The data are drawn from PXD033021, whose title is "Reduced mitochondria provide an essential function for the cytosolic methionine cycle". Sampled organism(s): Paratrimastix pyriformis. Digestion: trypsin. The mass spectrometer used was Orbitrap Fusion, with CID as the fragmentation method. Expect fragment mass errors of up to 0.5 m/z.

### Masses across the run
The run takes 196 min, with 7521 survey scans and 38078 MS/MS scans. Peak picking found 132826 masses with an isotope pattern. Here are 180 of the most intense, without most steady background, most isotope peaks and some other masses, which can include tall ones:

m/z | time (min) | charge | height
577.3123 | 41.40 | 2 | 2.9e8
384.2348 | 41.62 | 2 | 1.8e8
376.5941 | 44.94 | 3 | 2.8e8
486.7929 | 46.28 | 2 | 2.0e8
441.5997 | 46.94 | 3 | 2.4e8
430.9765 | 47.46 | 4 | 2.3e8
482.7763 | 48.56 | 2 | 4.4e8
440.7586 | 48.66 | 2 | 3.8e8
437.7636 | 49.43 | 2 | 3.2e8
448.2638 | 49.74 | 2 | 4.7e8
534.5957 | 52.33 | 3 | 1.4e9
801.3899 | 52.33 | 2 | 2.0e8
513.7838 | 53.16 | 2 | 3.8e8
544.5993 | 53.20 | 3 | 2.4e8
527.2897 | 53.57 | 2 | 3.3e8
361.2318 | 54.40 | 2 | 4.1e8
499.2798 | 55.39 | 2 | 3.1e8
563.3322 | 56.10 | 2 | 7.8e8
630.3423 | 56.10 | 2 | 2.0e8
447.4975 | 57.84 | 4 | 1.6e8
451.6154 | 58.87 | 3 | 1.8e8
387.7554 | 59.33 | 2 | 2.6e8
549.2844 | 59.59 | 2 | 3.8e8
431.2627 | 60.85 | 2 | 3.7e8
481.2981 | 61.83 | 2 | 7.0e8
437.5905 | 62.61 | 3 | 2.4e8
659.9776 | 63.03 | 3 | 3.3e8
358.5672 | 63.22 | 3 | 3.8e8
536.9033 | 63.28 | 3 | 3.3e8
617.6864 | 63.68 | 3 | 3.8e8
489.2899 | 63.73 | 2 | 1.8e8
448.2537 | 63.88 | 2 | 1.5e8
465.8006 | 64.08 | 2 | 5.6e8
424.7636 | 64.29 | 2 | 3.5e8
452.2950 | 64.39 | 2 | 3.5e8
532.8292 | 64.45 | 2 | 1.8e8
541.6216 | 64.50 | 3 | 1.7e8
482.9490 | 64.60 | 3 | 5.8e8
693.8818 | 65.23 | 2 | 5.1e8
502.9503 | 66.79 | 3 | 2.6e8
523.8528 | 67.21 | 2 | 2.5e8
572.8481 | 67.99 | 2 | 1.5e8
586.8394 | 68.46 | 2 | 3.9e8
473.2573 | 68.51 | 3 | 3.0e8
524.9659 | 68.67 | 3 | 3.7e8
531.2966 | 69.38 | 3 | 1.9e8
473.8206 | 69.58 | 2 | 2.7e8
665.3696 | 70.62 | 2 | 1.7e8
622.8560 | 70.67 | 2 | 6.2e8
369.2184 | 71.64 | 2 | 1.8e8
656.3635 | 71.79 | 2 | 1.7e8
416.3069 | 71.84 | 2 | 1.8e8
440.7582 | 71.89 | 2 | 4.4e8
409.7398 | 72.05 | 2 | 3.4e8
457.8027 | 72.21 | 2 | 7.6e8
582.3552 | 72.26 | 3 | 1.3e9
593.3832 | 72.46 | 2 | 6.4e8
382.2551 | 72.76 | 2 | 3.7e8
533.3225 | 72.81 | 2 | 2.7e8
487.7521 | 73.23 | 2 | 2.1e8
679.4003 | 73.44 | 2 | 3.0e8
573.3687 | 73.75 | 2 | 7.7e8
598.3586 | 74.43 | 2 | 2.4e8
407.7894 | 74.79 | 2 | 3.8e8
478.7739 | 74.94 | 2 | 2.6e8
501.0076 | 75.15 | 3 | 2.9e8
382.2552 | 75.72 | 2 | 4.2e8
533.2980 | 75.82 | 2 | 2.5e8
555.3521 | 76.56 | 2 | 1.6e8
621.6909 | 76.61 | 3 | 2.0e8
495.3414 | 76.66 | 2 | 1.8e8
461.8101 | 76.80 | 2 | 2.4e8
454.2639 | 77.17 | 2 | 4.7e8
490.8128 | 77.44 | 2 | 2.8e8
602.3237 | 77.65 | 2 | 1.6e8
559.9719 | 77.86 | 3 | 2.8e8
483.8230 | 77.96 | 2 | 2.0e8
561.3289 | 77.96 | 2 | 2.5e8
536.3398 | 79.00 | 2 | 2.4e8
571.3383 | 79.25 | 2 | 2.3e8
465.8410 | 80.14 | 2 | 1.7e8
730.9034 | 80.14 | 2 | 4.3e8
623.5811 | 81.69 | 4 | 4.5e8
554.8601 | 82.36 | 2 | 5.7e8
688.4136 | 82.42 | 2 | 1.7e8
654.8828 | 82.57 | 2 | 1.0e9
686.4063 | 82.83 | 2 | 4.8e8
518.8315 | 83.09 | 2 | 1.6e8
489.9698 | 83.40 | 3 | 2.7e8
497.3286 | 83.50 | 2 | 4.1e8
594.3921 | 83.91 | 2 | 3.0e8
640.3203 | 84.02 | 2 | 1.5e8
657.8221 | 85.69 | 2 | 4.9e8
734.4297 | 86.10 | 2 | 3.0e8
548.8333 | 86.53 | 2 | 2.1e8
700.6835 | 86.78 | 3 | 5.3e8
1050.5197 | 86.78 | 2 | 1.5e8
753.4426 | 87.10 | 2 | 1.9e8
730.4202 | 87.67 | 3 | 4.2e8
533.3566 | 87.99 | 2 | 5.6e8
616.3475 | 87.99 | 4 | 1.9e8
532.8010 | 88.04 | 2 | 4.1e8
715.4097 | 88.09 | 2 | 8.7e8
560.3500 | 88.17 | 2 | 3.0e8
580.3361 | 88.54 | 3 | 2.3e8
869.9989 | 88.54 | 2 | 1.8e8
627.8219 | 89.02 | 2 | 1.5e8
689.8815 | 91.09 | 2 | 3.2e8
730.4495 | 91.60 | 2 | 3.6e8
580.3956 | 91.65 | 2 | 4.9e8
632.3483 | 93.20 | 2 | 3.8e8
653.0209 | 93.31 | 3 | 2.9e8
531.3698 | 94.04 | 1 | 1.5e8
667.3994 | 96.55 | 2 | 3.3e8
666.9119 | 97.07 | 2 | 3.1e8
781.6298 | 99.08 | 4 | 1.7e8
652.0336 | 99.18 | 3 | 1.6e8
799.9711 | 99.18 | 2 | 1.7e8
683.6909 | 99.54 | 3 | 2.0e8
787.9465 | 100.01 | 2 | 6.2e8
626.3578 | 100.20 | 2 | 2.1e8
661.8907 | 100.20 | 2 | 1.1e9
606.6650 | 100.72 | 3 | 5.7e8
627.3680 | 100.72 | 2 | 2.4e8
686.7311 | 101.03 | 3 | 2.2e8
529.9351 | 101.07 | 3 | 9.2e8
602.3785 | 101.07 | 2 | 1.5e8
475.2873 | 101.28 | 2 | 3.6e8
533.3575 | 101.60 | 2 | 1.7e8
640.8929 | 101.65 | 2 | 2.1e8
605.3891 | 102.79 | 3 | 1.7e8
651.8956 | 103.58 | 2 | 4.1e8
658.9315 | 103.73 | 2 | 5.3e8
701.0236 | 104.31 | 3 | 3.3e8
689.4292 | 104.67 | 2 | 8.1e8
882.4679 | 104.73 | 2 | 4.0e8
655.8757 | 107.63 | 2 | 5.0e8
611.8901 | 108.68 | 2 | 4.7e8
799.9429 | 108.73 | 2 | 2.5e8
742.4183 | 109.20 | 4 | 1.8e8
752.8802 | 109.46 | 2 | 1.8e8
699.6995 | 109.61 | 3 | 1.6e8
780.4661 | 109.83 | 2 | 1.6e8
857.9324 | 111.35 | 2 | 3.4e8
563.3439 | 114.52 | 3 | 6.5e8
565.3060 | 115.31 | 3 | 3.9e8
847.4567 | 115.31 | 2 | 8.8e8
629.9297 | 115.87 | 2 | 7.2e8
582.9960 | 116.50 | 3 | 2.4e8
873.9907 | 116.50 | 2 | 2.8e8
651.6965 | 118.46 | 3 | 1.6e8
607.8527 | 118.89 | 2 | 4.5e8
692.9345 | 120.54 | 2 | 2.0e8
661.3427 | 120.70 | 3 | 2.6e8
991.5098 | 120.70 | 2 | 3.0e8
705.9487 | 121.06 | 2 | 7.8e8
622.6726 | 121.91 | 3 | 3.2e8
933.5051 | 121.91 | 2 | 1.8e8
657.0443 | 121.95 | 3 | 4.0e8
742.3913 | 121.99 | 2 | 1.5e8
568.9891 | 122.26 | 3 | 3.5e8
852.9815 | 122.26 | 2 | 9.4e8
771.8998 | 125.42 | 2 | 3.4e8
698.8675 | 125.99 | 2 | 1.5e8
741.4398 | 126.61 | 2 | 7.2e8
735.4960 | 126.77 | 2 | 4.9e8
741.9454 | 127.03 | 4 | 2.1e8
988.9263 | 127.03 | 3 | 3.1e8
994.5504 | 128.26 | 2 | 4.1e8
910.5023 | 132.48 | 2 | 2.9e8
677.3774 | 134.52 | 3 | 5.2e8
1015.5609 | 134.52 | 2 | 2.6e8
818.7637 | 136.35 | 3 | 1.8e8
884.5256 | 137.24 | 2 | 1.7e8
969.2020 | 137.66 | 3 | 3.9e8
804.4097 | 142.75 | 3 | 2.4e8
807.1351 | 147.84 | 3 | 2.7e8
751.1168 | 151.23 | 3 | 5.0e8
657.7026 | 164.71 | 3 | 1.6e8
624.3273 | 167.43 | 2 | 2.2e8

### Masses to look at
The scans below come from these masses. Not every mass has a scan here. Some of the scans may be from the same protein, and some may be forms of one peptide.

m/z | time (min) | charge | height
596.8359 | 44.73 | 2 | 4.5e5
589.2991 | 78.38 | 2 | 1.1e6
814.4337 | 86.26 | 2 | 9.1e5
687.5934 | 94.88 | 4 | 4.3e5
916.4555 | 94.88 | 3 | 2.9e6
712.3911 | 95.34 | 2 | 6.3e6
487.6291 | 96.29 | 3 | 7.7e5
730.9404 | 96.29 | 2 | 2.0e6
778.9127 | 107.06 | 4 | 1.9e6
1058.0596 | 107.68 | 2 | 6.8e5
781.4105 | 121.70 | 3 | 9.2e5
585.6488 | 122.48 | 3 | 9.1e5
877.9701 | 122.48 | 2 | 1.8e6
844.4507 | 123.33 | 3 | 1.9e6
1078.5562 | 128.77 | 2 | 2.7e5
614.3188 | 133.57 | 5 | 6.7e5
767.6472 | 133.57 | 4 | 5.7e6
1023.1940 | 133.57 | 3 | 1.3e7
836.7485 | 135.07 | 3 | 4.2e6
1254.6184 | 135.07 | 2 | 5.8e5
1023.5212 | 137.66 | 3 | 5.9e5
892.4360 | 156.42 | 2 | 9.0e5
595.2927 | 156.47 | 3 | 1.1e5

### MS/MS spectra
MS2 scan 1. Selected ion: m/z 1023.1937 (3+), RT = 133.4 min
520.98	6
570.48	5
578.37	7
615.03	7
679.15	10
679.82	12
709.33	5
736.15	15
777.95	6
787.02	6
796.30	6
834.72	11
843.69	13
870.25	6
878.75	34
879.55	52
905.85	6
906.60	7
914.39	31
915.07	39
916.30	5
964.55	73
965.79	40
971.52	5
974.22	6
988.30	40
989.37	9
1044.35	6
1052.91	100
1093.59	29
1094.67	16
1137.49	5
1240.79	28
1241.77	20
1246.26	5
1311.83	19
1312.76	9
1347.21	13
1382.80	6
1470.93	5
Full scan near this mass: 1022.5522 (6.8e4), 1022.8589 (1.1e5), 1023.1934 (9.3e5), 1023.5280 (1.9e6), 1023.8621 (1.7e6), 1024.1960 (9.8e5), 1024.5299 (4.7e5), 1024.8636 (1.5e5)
Explained peaks: y(3) +MAK[TMT6plex] 578.37, y(4) +M 709.33, y(7) +PAS 964.55, y(8) +E 1093.59, y(9) +F 1240.79, y(10) +A 1311.83, y(11) +A 1382.80, b(6) 971.52, b(9)^2 +SVA 615.03, b(10)^2 +E 679.82, b(11) +I 1470.93, b(11)^2 736.15, b(13)^2 +TN 843.69, b(14)^2 +A 878.75, b(15)^2 +A 914.39, b(16)^2 +F 988.30, b(17)^2 +E 1052.91, b(13)-H2O^2 834.72, y(8)+i 1094.67, y(9)+i 1241.77, y(10)+i 1312.76
First choice: [TMT6plex]-AYHEQLSVAEITNAAFEPASMMAK[TMT6plex]
Match probability: 0.99
Protein: Tubulin alpha chain (PAPYR_3322, A0ABQ8UMB2)

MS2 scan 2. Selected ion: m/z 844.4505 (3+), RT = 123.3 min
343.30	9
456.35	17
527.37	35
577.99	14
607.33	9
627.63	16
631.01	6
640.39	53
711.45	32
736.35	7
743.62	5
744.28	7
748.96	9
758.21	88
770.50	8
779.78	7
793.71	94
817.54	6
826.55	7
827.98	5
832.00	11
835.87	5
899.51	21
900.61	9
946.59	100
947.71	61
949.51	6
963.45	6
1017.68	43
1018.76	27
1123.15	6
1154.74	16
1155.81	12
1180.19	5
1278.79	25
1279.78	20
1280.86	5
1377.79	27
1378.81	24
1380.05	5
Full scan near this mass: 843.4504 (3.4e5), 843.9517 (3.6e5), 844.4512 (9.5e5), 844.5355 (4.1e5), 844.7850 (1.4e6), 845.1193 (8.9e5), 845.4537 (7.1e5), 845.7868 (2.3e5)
Explained peaks: y(5) 607.33, y(6) +E 736.35, y(8) +PL 946.59, y(9) +A 1017.68, y(10) +H 1154.74, y(10)^2 577.99, y(11)^2 +V 627.63, b(1) +[TMT6plex]-L 343.30, b(5) 770.50, b(6) +E 899.51, b(9) +YTD 1278.79, b(10) +V 1377.79, b(11)^2 +H 758.21, b(12)^2 +A 793.71, b(15)^2 +PLE 963.45, b(11)-H2O^2 748.96, b(6)+i 900.61, y(8)+i 947.71, y(9)+i 1018.76, y(10)+i 1155.81, b(9)+i 1279.78, b(10)+i 1378.81
First choice: [TMT6plex]-LEQGLEYTDVHAPLEGYVIR
Match probability: 0.90
Protein: RNA ligase domain-containing protein (PAPYR_4032, A0ABQ8UL70)

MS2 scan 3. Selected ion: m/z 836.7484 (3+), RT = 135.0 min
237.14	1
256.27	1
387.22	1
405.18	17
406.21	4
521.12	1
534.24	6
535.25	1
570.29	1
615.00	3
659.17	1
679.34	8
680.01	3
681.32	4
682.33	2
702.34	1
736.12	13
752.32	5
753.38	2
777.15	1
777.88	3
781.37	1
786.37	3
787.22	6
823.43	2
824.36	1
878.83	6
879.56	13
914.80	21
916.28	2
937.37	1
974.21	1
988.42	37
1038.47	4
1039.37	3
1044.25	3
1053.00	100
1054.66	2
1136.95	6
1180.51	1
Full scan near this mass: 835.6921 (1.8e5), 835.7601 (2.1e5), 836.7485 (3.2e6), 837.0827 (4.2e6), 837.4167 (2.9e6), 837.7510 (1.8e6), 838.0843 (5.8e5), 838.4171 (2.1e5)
Relative to scan 1, the neutral mass is about 559.34 Da lighter. Shared peaks include that scan's b(9)^2, b(10)^2, b(11)^2, b(14)^2, b(15)^2, b(16)^2 and b(17)^2. Shifted by that mass: scan 1's y(7) to 405.18 (y(4) here), y(8) to 534.24 (y(5) here), y(9) to 681.32 (y(6) here), y(10) to 752.32 (y(7) here).
Explained peaks: y(2) +SM 237.14, y(4) +PA 405.18, y(5) +E 534.24, y(6) +F 681.32, y(7) +A 752.32, y(10) +TNA 1038.47, b(9)^2 615.00, b(10)^2 +E 679.34, b(11)^2 +I 736.12, b(12)^2 +T 786.37, b(14)^2 +NA 878.83, b(15)^2 +A 914.80, b(16)^2 +F 988.42, b(17)^2 +E 1053.00, y(4)+i 406.21, y(5)+i 535.25, y(6)+i 682.33, y(7)+i 753.38, y(10)+i 1039.37
First choice: [TMT6plex]-AYHEQLSVAEITNAAFEPASM
Match probability: 0.99
Protein: Tubulin alpha chain (PAPYR_3322, A0ABQ8UMB2)

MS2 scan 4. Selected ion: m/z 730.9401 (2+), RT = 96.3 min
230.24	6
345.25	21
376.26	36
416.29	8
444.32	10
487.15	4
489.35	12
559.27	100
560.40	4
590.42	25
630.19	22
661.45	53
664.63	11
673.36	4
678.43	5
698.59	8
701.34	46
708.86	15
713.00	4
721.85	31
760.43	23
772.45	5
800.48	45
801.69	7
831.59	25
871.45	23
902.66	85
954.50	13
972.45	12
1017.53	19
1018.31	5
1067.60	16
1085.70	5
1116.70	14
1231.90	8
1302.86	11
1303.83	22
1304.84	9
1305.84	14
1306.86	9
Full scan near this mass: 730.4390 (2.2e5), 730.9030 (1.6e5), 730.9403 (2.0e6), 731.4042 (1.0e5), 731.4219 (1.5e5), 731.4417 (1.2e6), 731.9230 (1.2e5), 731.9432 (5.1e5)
Explained peaks: y(1) +K[TMT6plex] 376.26, y(2) +I 489.35, y(3) +T 590.42, y(4) +A 661.45, y(5) +V 760.43, y(6) +A 831.59, y(7) +A 902.66, y(8) +N[Deamidated] 1017.53, y(9) +V 1116.70, b(1) +[TMT6plex]-D 345.25, b(2) +V 444.32, b(3) +N[Deamidated] 559.27, b(4) +A 630.19, b(5) +A 701.34, b(6) +V 800.48, b(7) +A 871.45, b(8) +T 972.45, b(9) +I 1085.70, b(8)-H2O 954.50, b(9)-H2O 1067.60, a(5) 673.36, a(6) 772.45, prec-H2O^2 721.85, b(3)+i 560.40
First choice: [TMT6plex]-DVN[Deamidated]AAVATIK[TMT6plex]
Match probability: 0.99
Protein: Tubulin alpha chain (PAPYR_3322, A0ABQ8UMB2)

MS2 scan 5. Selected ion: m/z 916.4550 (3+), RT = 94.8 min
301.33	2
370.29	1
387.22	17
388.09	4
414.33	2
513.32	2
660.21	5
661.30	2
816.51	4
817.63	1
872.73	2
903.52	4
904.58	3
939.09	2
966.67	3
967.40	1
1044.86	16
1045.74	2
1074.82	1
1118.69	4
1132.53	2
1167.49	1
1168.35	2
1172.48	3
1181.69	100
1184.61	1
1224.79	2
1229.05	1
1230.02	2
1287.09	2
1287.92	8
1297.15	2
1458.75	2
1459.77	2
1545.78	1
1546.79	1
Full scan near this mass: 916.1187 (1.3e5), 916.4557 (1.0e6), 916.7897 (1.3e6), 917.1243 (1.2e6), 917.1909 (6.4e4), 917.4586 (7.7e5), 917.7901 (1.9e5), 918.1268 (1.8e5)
Explained peaks: y(3) +PDR 387.22, y(6) +SAD 660.21, y(17)^2 966.67, b(2) +[TMT6plex]-AL 414.33, b(6) 816.51, b(7) +S 903.52, b(10) +PPS 1184.61, b(17)^2 1044.86, b(22)^2 1287.09, y(3)+i 388.09, y(6)+i 661.30, b(6)+i 817.63, b(7)+i 904.58
First choice: [TMT6plex]-ALVSSESPPSC[Carbamidomethyl]IVYRPDSADPDR
Match probability: 0.99
Protein: Nucleolar complex-associated protein 3 (PAPYR_877, A0ABQ8UT17)

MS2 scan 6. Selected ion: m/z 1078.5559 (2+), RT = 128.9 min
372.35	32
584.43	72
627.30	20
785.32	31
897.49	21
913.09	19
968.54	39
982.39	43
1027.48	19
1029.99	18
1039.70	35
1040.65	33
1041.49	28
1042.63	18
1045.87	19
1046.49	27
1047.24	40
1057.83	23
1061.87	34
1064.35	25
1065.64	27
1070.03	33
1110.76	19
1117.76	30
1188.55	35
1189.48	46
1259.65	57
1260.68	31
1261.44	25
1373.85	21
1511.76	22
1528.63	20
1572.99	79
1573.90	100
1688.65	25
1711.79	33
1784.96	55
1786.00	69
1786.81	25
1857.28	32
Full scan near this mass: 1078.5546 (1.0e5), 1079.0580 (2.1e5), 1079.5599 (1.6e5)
Explained peaks: y(10) 1046.49, y(11) +A 1117.76, y(12) +A 1188.55, y(13) +A 1259.65, y(16) +SLL 1572.99, y(18) +PD 1784.96, b(2) +[TMT6plex]-AA 372.35, b(4) +PD 584.43, b(7) +SLL 897.49, b(8) +A 968.54, b(9) +A 1039.70, b(10) +A 1110.76, prec-H2O^2 1070.03, y(13)+i 1260.68, y(18)+i 1786.00
First choice: [TMT6plex]-AAPDSLLAAAAAEEAEEAAR
Match probability: 0.90
Protein: Nucleolar complex-associated protein 3 (PAPYR_877, A0ABQ8UT17)

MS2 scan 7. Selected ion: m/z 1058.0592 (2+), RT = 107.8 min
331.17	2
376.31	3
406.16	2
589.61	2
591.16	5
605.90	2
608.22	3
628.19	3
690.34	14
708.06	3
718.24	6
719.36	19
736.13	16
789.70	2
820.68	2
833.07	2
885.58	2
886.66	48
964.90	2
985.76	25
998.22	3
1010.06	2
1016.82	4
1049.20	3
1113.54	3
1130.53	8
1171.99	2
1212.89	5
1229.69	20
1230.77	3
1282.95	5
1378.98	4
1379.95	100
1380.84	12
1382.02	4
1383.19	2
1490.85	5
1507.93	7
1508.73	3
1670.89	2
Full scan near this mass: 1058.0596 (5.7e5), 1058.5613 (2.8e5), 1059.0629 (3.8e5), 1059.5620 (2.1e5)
Explained peaks: y(1) +K[TMT6plex] 376.31, y(6) 789.70, y(7) +P 886.66, y(8) +V 985.76, y(11) +PTV 1282.95, y(12) +P 1379.95, y(12)^2 690.34, y(13) +Q 1507.93, y(14) +Y 1670.89, b(3) +C[Carbamidomethyl]GI 331.17, b(5) +NY 608.22, b(6) +Q 736.13, b(10) 1130.53, b(11) +V 1229.69, y(13)-NH3 1490.85, b(5)-NH3 591.16, b(6)-H2O 718.24, b(6)-NH3 719.36, b(10)-NH3 1113.54, prec-H2O^2 1049.20, b(11)+i 1230.77, y(12)+i 1380.84, y(13)+i 1508.73
First choice: C[Carbamidomethyl]GINYQPPTVVPGGDLAK[TMT6plex]
Match probability: 0.99
Protein: Tubulin alpha chain (PAPYR_3322, A0ABQ8UMB2)

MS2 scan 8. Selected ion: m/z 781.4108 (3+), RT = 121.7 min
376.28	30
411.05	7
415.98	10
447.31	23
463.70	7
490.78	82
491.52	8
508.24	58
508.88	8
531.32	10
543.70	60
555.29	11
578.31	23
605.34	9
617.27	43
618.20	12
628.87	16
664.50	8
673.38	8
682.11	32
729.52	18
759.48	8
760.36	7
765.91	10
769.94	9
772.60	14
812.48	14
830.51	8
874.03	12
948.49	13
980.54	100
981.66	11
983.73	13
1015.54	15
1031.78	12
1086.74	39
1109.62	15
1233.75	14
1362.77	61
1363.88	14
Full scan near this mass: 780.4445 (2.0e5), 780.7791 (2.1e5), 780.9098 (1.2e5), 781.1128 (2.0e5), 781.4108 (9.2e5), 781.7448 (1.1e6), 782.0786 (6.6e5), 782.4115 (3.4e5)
Explained peaks: y(1) +K[TMT6plex] 376.28, y(2) +A 447.31, y(3) +M 578.31, y(5) +SM[Oxidation] 812.48, y(7) +PA 980.54, y(7)^2 490.78, y(8) +E 1109.62, y(8)^2 555.29, y(9)^2 +F 628.87, y(10)^2 +A 664.50, b(5) 729.52, b(6) +T 830.51, b(6)^2 415.98, b(8) +NA 1015.54, b(8)^2 508.24, b(9) +A 1086.74, b(9)^2 543.70, b(10) +F 1233.75, b(10)^2 617.27, b(11) +E 1362.77, b(11)^2 682.11, b(13)^2 +PA 765.91, b(16)^2 +SM[Oxidation]M 948.49, b(15)-H2O^2 874.03, y(7)+i 981.66, b(11)+i 1363.88
First choice: [TMT6plex]-SVAEITNAAFEPASM[Oxidation]MAK[TMT6plex]
Match probability: 0.95
Other possibilities: [TMT6plex]-SVAEITNAAFEPASMM[Oxidation]AK[TMT6plex] (0.05)
Same sequence; the site is what is uncertain.
Protein: Tubulin alpha chain (PAPYR_3322, A0ABQ8UMB2)

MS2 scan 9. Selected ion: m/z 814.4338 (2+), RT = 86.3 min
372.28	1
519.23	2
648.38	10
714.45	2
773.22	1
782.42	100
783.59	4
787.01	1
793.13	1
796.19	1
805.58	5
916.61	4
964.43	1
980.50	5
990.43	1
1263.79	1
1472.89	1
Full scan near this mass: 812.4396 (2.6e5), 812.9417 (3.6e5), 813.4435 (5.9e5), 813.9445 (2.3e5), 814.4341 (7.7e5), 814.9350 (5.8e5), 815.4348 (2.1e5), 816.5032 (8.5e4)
Explained peaks: y(7) 980.50, b(2) +[TMT6plex]-AA 372.28, b(3) +F 519.23, b(4) +E 648.38, prec-H2O^2 805.58
First choice: [TMT6plex]-AAFEPASMM[Oxidation]AK[TMT6plex]
Match probability: 0.35
Other possibilities: [TMT6plex]-AAFEPASM[Oxidation]MAK[TMT6plex] (0.35)
Same sequence; the site is what is uncertain.
Protein: Tubulin alpha chain (PAPYR_3322, A0ABQ8UMB2), if the peptide is right

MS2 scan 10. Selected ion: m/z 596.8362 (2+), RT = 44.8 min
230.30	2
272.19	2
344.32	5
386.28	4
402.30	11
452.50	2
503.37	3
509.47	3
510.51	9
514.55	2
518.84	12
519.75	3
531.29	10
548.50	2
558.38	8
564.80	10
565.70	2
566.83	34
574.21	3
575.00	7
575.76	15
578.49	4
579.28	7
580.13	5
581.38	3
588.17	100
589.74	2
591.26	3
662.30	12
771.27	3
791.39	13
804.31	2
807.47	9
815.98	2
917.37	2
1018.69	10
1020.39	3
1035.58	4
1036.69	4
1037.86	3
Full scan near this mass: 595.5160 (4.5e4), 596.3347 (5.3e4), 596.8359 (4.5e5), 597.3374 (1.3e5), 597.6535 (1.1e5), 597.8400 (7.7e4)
Explained peaks: y(3) +INR 402.30, y(4) +E 531.29, y(6) +FE 807.47, b(1) +[TMT6plex]-R 386.28, b(3) +FE 662.30, b(4) +E 791.39, b(6) +IN 1018.69, y(2)-NH3 272.19, prec-H2O^2 588.17
First choice: [TMT6plex]-RFEEINR
Match probability: 0.60
Protein: Nucleolar complex-associated protein 3 (PAPYR_877, A0ABQ8UT17), if the peptide is right

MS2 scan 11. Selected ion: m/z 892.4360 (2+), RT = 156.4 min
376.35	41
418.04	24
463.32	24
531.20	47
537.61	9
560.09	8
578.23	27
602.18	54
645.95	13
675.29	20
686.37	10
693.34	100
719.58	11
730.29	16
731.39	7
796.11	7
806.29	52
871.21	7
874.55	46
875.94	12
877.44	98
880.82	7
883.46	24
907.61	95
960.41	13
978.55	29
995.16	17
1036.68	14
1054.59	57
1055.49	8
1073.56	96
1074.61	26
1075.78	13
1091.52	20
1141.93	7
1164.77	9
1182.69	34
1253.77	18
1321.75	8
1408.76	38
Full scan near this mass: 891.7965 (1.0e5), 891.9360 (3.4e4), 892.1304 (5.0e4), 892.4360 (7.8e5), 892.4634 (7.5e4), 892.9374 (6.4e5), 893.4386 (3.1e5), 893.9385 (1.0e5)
Explained peaks: y(1) +K[TMT6plex] 376.35, y(2) +S 463.32, y(3) +D 578.23, y(4) +D 693.34, y(6) +TI 907.61, y(7) +F 1054.59, y(8) +Q 1182.69, y(9) +A 1253.77, b(3) +[Acetyl]-MED 418.04, b(4) +L 531.20, b(5) +A 602.18, b(6) +Q 730.29, b(7) +F 877.44, b(8) +T 978.55, b(9) +I 1091.52, b(11) +DD 1321.75, b(12) +S 1408.76, y(7)-H2O 1036.68, b(8)-H2O 960.41, b(9)-H2O 1073.56, y(5) or y(12)^2 806.29, prec-H2O^2 883.46, b(6)+i 731.39, y(7)+i 1055.49, b(9)-H2O+i 1074.61
First choice: [Acetyl]-MEDLAQFTIDDSK[TMT6plex]
Match probability: 0.99
Protein: Nucleolar complex-associated protein 3 (PAPYR_877, A0ABQ8UT17)

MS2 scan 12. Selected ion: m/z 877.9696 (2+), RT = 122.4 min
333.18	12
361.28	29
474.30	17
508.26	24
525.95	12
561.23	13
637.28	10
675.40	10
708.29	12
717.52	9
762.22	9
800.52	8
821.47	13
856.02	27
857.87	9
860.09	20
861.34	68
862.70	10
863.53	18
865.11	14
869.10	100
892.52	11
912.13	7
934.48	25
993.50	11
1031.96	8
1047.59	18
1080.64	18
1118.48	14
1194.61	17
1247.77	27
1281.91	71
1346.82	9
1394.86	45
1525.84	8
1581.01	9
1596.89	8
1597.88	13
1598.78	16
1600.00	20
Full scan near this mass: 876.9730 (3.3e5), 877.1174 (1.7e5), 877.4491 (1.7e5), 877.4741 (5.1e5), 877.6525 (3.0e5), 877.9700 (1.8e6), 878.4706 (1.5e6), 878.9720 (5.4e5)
Explained peaks: y(4) 508.26, y(5) +E 637.28, y(6) +A 708.29, y(7) +I 821.47, y(8) +A 892.52, y(9) +T 993.50, y(10) +S 1080.64, y(11) +N 1194.61, y(12) +S 1281.91, y(13) +I 1394.86, b(1) +[TMT6plex]-M 361.28, b(2) +I 474.30, b(3) +S 561.23, b(4) +N 675.40, b(5) +S 762.22, b(6) +T 863.53, b(7) +A 934.48, b(8) +I 1047.59, b(9) +A 1118.48, b(10) +E 1247.77, b(11) +V 1346.82, b(13) +FS 1581.01, a(1) 333.18, prec-H2O^2 869.10
First choice: [TMT6plex]-MISNSTAIAEVFSR
Match probability: 0.99
Protein: Tubulin alpha chain (PAPYR_3322, A0ABQ8UMB2)

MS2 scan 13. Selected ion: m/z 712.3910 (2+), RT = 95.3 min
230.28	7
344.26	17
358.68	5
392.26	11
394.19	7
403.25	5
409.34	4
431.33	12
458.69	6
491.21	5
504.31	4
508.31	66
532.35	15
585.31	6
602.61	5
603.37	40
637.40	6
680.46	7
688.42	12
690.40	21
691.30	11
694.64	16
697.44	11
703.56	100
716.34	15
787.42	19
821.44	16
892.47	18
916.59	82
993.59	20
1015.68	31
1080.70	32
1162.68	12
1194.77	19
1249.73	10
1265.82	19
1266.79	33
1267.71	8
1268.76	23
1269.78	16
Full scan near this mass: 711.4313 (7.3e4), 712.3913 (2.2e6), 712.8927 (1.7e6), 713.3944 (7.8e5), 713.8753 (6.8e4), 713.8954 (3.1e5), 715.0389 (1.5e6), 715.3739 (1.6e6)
Against scan 12, this peptide measures about 331.16 Da lighter. The peaks in common include that scan's y(4), y(5), y(7), y(8), y(9) and y(10). Moved by the same mass: scan 12's b(4) to 344.26 (b(1) here), b(5) to 431.33 (b(2) here), b(6) to 532.35 (b(3) here), b(7) to 603.37 (b(4) here), b(8) to 716.34 (b(5) here).
Explained peaks: y(3) +FSR 409.34, y(4) +V 508.31, y(5) +E 637.40, y(7) +IA 821.44, y(8) +A 892.47, y(9) +T 993.59, y(10) +S 1080.70, b(1) +[TMT6plex]-N 344.26, b(2) +S 431.33, b(3) +T 532.35, b(4) +A 603.37, b(5) +I 716.34, b(6) +A 787.42, b(7) +E 916.59, b(8) +V 1015.68, b(9) +F 1162.68, b(10) +S 1249.73, y(3)-NH3 392.26, y(4)-NH3 491.21, y(6)-H2O 690.40, b(4)-H2O 585.31, a(2) 403.25, a(3) 504.31, a(5) 688.42, prec-H2O^2 703.56, y(6)-H2O+i 691.30
First choice: [TMT6plex]-NSTAIAEVFSR
Match probability: 0.99
Protein: Tubulin alpha chain (PAPYR_3322, A0ABQ8UMB2)

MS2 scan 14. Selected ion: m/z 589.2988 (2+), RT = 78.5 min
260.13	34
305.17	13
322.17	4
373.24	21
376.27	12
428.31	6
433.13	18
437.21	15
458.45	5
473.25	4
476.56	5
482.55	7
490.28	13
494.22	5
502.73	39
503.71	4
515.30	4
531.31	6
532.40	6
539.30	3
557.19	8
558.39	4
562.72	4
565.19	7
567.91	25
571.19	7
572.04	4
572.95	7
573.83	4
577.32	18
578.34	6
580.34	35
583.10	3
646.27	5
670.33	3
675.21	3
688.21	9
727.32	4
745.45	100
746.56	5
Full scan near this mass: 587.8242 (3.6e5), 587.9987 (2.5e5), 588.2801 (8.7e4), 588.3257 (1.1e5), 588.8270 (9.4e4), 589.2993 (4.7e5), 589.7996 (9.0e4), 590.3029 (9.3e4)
Explained peaks: y(1) +K[TMT6plex] 376.27, y(2) +N 490.28, y(3) +S 577.32, y(5) +PA 745.45, y(5)^2 373.24, y(6)^2 +Q 437.21, y(7)^2 +M 502.73, b(2) +[Acetyl]-MM 305.17, b(3) +Q 433.13, b(6) +PAS 688.21, y(2)-NH3 473.25, y(5)-H2O 727.32, b(6)-H2O 670.33, prec-H2O^2 580.34, y(3)+i 578.34, y(5)+i 746.56
First choice: [Acetyl]-MMQPASNK[TMT6plex]
Match probability: 0.99
Protein: DUF4203 domain-containing protein (PAPYR_6830, A0ABQ8UGZ8)

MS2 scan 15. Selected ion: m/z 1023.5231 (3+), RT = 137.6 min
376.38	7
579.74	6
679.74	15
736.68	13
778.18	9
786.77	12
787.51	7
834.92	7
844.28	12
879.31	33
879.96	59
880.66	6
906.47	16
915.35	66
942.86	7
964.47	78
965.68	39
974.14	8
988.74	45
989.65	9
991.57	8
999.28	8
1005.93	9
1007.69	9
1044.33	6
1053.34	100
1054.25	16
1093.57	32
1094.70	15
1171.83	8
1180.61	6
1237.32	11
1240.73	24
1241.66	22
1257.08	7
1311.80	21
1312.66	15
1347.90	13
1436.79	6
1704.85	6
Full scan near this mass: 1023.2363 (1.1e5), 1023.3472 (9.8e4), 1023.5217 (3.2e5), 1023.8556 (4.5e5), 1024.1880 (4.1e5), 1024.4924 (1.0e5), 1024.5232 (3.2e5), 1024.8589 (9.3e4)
Against scan 1, the neutral mass is about 0.99 Da heavier. The peaks in common include that scan's b(10)^2, b(16)^2, b(17)^2, y(7), y(8) and y(9).
Explained peaks: y(1) +K[TMT6plex] 376.38, y(7) 964.47, y(8) +E 1093.57, y(9) +F 1240.73, y(17)^2 1005.93, b(8)^2 579.74, b(10)^2 +AE 679.74, b(11)^2 +I 736.68, b(12)^2 +T 786.77, b(13)^2 +N 844.28, b(14)^2 +A 879.31, b(15)^2 +A 915.35, b(16)^2 +F 988.74, b(17)^2 +E 1053.34, b(20)^2 +PAS 1180.61, b(12)-H2O^2 778.18, b(13)-H2O^2 834.92, b(17)-H2O^2 1044.33, b(20)-H2O^2 1171.83, b(21)-H2O^2 1237.32, y(10) or b(22)^2 1311.80, y(8)+i 1094.70, y(9)+i 1241.66
First choice: [TMT6plex]-AYHEQ[Deamidated]LSVAEITNAAFEPASMMAK[TMT6plex]
Match probability: 0.80
Other possibilities: [TMT6plex]-AYHEQLSVAEITN[Deamidated]AAFEPASMMAK[TMT6plex] (0.05)
Same sequence; the site is what is uncertain.
Protein: Tubulin alpha chain (PAPYR_3322, A0ABQ8UMB2)

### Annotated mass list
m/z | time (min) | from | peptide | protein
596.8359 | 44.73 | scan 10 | [TMT6plex]-RFEEINR (uncertain) | Nucleolar complex-associated protein 3 (A0ABQ8UT17), if the peptide is right
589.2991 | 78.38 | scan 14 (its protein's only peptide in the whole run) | [Acetyl]-MMQPASNK[TMT6plex] | DUF4203 domain-containing protein (A0ABQ8UGZ8) (rests on one peptide)
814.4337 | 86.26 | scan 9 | [TMT6plex]-AAFEPASMM[Oxidation]AK[TMT6plex] (only a guess) | Tubulin alpha chain (A0ABQ8UMB2), if the peptide is right
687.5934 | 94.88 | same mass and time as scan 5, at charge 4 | [TMT6plex]-ALVSSESPPSC[Carbamidomethyl]IVYRPDSADPDR | Nucleolar complex-associated protein 3 (A0ABQ8UT17)
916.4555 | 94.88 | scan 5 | [TMT6plex]-ALVSSESPPSC[Carbamidomethyl]IVYRPDSADPDR | Nucleolar complex-associated protein 3 (A0ABQ8UT17)
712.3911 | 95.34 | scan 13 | [TMT6plex]-NSTAIAEVFSR | Tubulin alpha chain (A0ABQ8UMB2)
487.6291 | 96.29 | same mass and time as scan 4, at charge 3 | [TMT6plex]-DVN[Deamidated]AAVATIK[TMT6plex] | Tubulin alpha chain (A0ABQ8UMB2)
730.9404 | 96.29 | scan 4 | [TMT6plex]-DVN[Deamidated]AAVATIK[TMT6plex] | Tubulin alpha chain (A0ABQ8UMB2)
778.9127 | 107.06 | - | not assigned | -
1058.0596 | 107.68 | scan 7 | C[Carbamidomethyl]GINYQPPTVVPGGDLAK[TMT6plex] | Tubulin alpha chain (A0ABQ8UMB2)
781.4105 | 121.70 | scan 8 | [TMT6plex]-SVAEITNAAFEPASM[Oxidation]MAK[TMT6plex] (site uncertain) | Tubulin alpha chain (A0ABQ8UMB2)
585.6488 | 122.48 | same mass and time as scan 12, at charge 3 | [TMT6plex]-MISNSTAIAEVFSR | Tubulin alpha chain (A0ABQ8UMB2)
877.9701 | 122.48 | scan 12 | [TMT6plex]-MISNSTAIAEVFSR | Tubulin alpha chain (A0ABQ8UMB2)
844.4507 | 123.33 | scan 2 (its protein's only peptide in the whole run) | [TMT6plex]-LEQGLEYTDVHAPLEGYVIR | RNA ligase domain-containing protein (A0ABQ8UL70) (rests on one peptide)
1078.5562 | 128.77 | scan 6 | [TMT6plex]-AAPDSLLAAAAAEEAEEAAR | Nucleolar complex-associated protein 3 (A0ABQ8UT17)
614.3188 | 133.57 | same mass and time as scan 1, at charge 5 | [TMT6plex]-AYHEQLSVAEITNAAFEPASMMAK[TMT6plex] | Tubulin alpha chain (A0ABQ8UMB2)
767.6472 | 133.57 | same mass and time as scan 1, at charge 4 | [TMT6plex]-AYHEQLSVAEITNAAFEPASMMAK[TMT6plex] | Tubulin alpha chain (A0ABQ8UMB2)
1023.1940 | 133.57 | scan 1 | [TMT6plex]-AYHEQLSVAEITNAAFEPASMMAK[TMT6plex] | Tubulin alpha chain (A0ABQ8UMB2)
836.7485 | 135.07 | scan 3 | [TMT6plex]-AYHEQLSVAEITNAAFEPASM | Tubulin alpha chain (A0ABQ8UMB2)
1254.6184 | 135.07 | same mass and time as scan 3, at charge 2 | [TMT6plex]-AYHEQLSVAEITNAAFEPASM | Tubulin alpha chain (A0ABQ8UMB2)
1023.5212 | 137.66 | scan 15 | [TMT6plex]-AYHEQ[Deamidated]LSVAEITNAAFEPASMMAK[TMT6plex] (site uncertain) | Tubulin alpha chain (A0ABQ8UMB2)
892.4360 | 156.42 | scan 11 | [Acetyl]-MEDLAQFTIDDSK[TMT6plex] | Nucleolar complex-associated protein 3 (A0ABQ8UT17)
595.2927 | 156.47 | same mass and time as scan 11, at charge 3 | [Acetyl]-MEDLAQFTIDDSK[TMT6plex] | Nucleolar complex-associated protein 3 (A0ABQ8UT17)

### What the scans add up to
- Scans 1, 3, 4, 7, 8, 12, 13 and 15: 7 peptides of Tubulin alpha chain (PAPYR_3322, A0ABQ8UMB2). These scans cover residues 281-304, 327-336, 353-370 and 377-390 of its 458 residues. Scan 9 may belong here too.
- Scans 5, 6 and 11: 3 peptides of Nucleolar complex-associated protein 3 (PAPYR_877, A0ABQ8UT17). These scans cover residues 1-13, 537-559 and 659-678 of its 791 residues. Scan 10 may belong here too.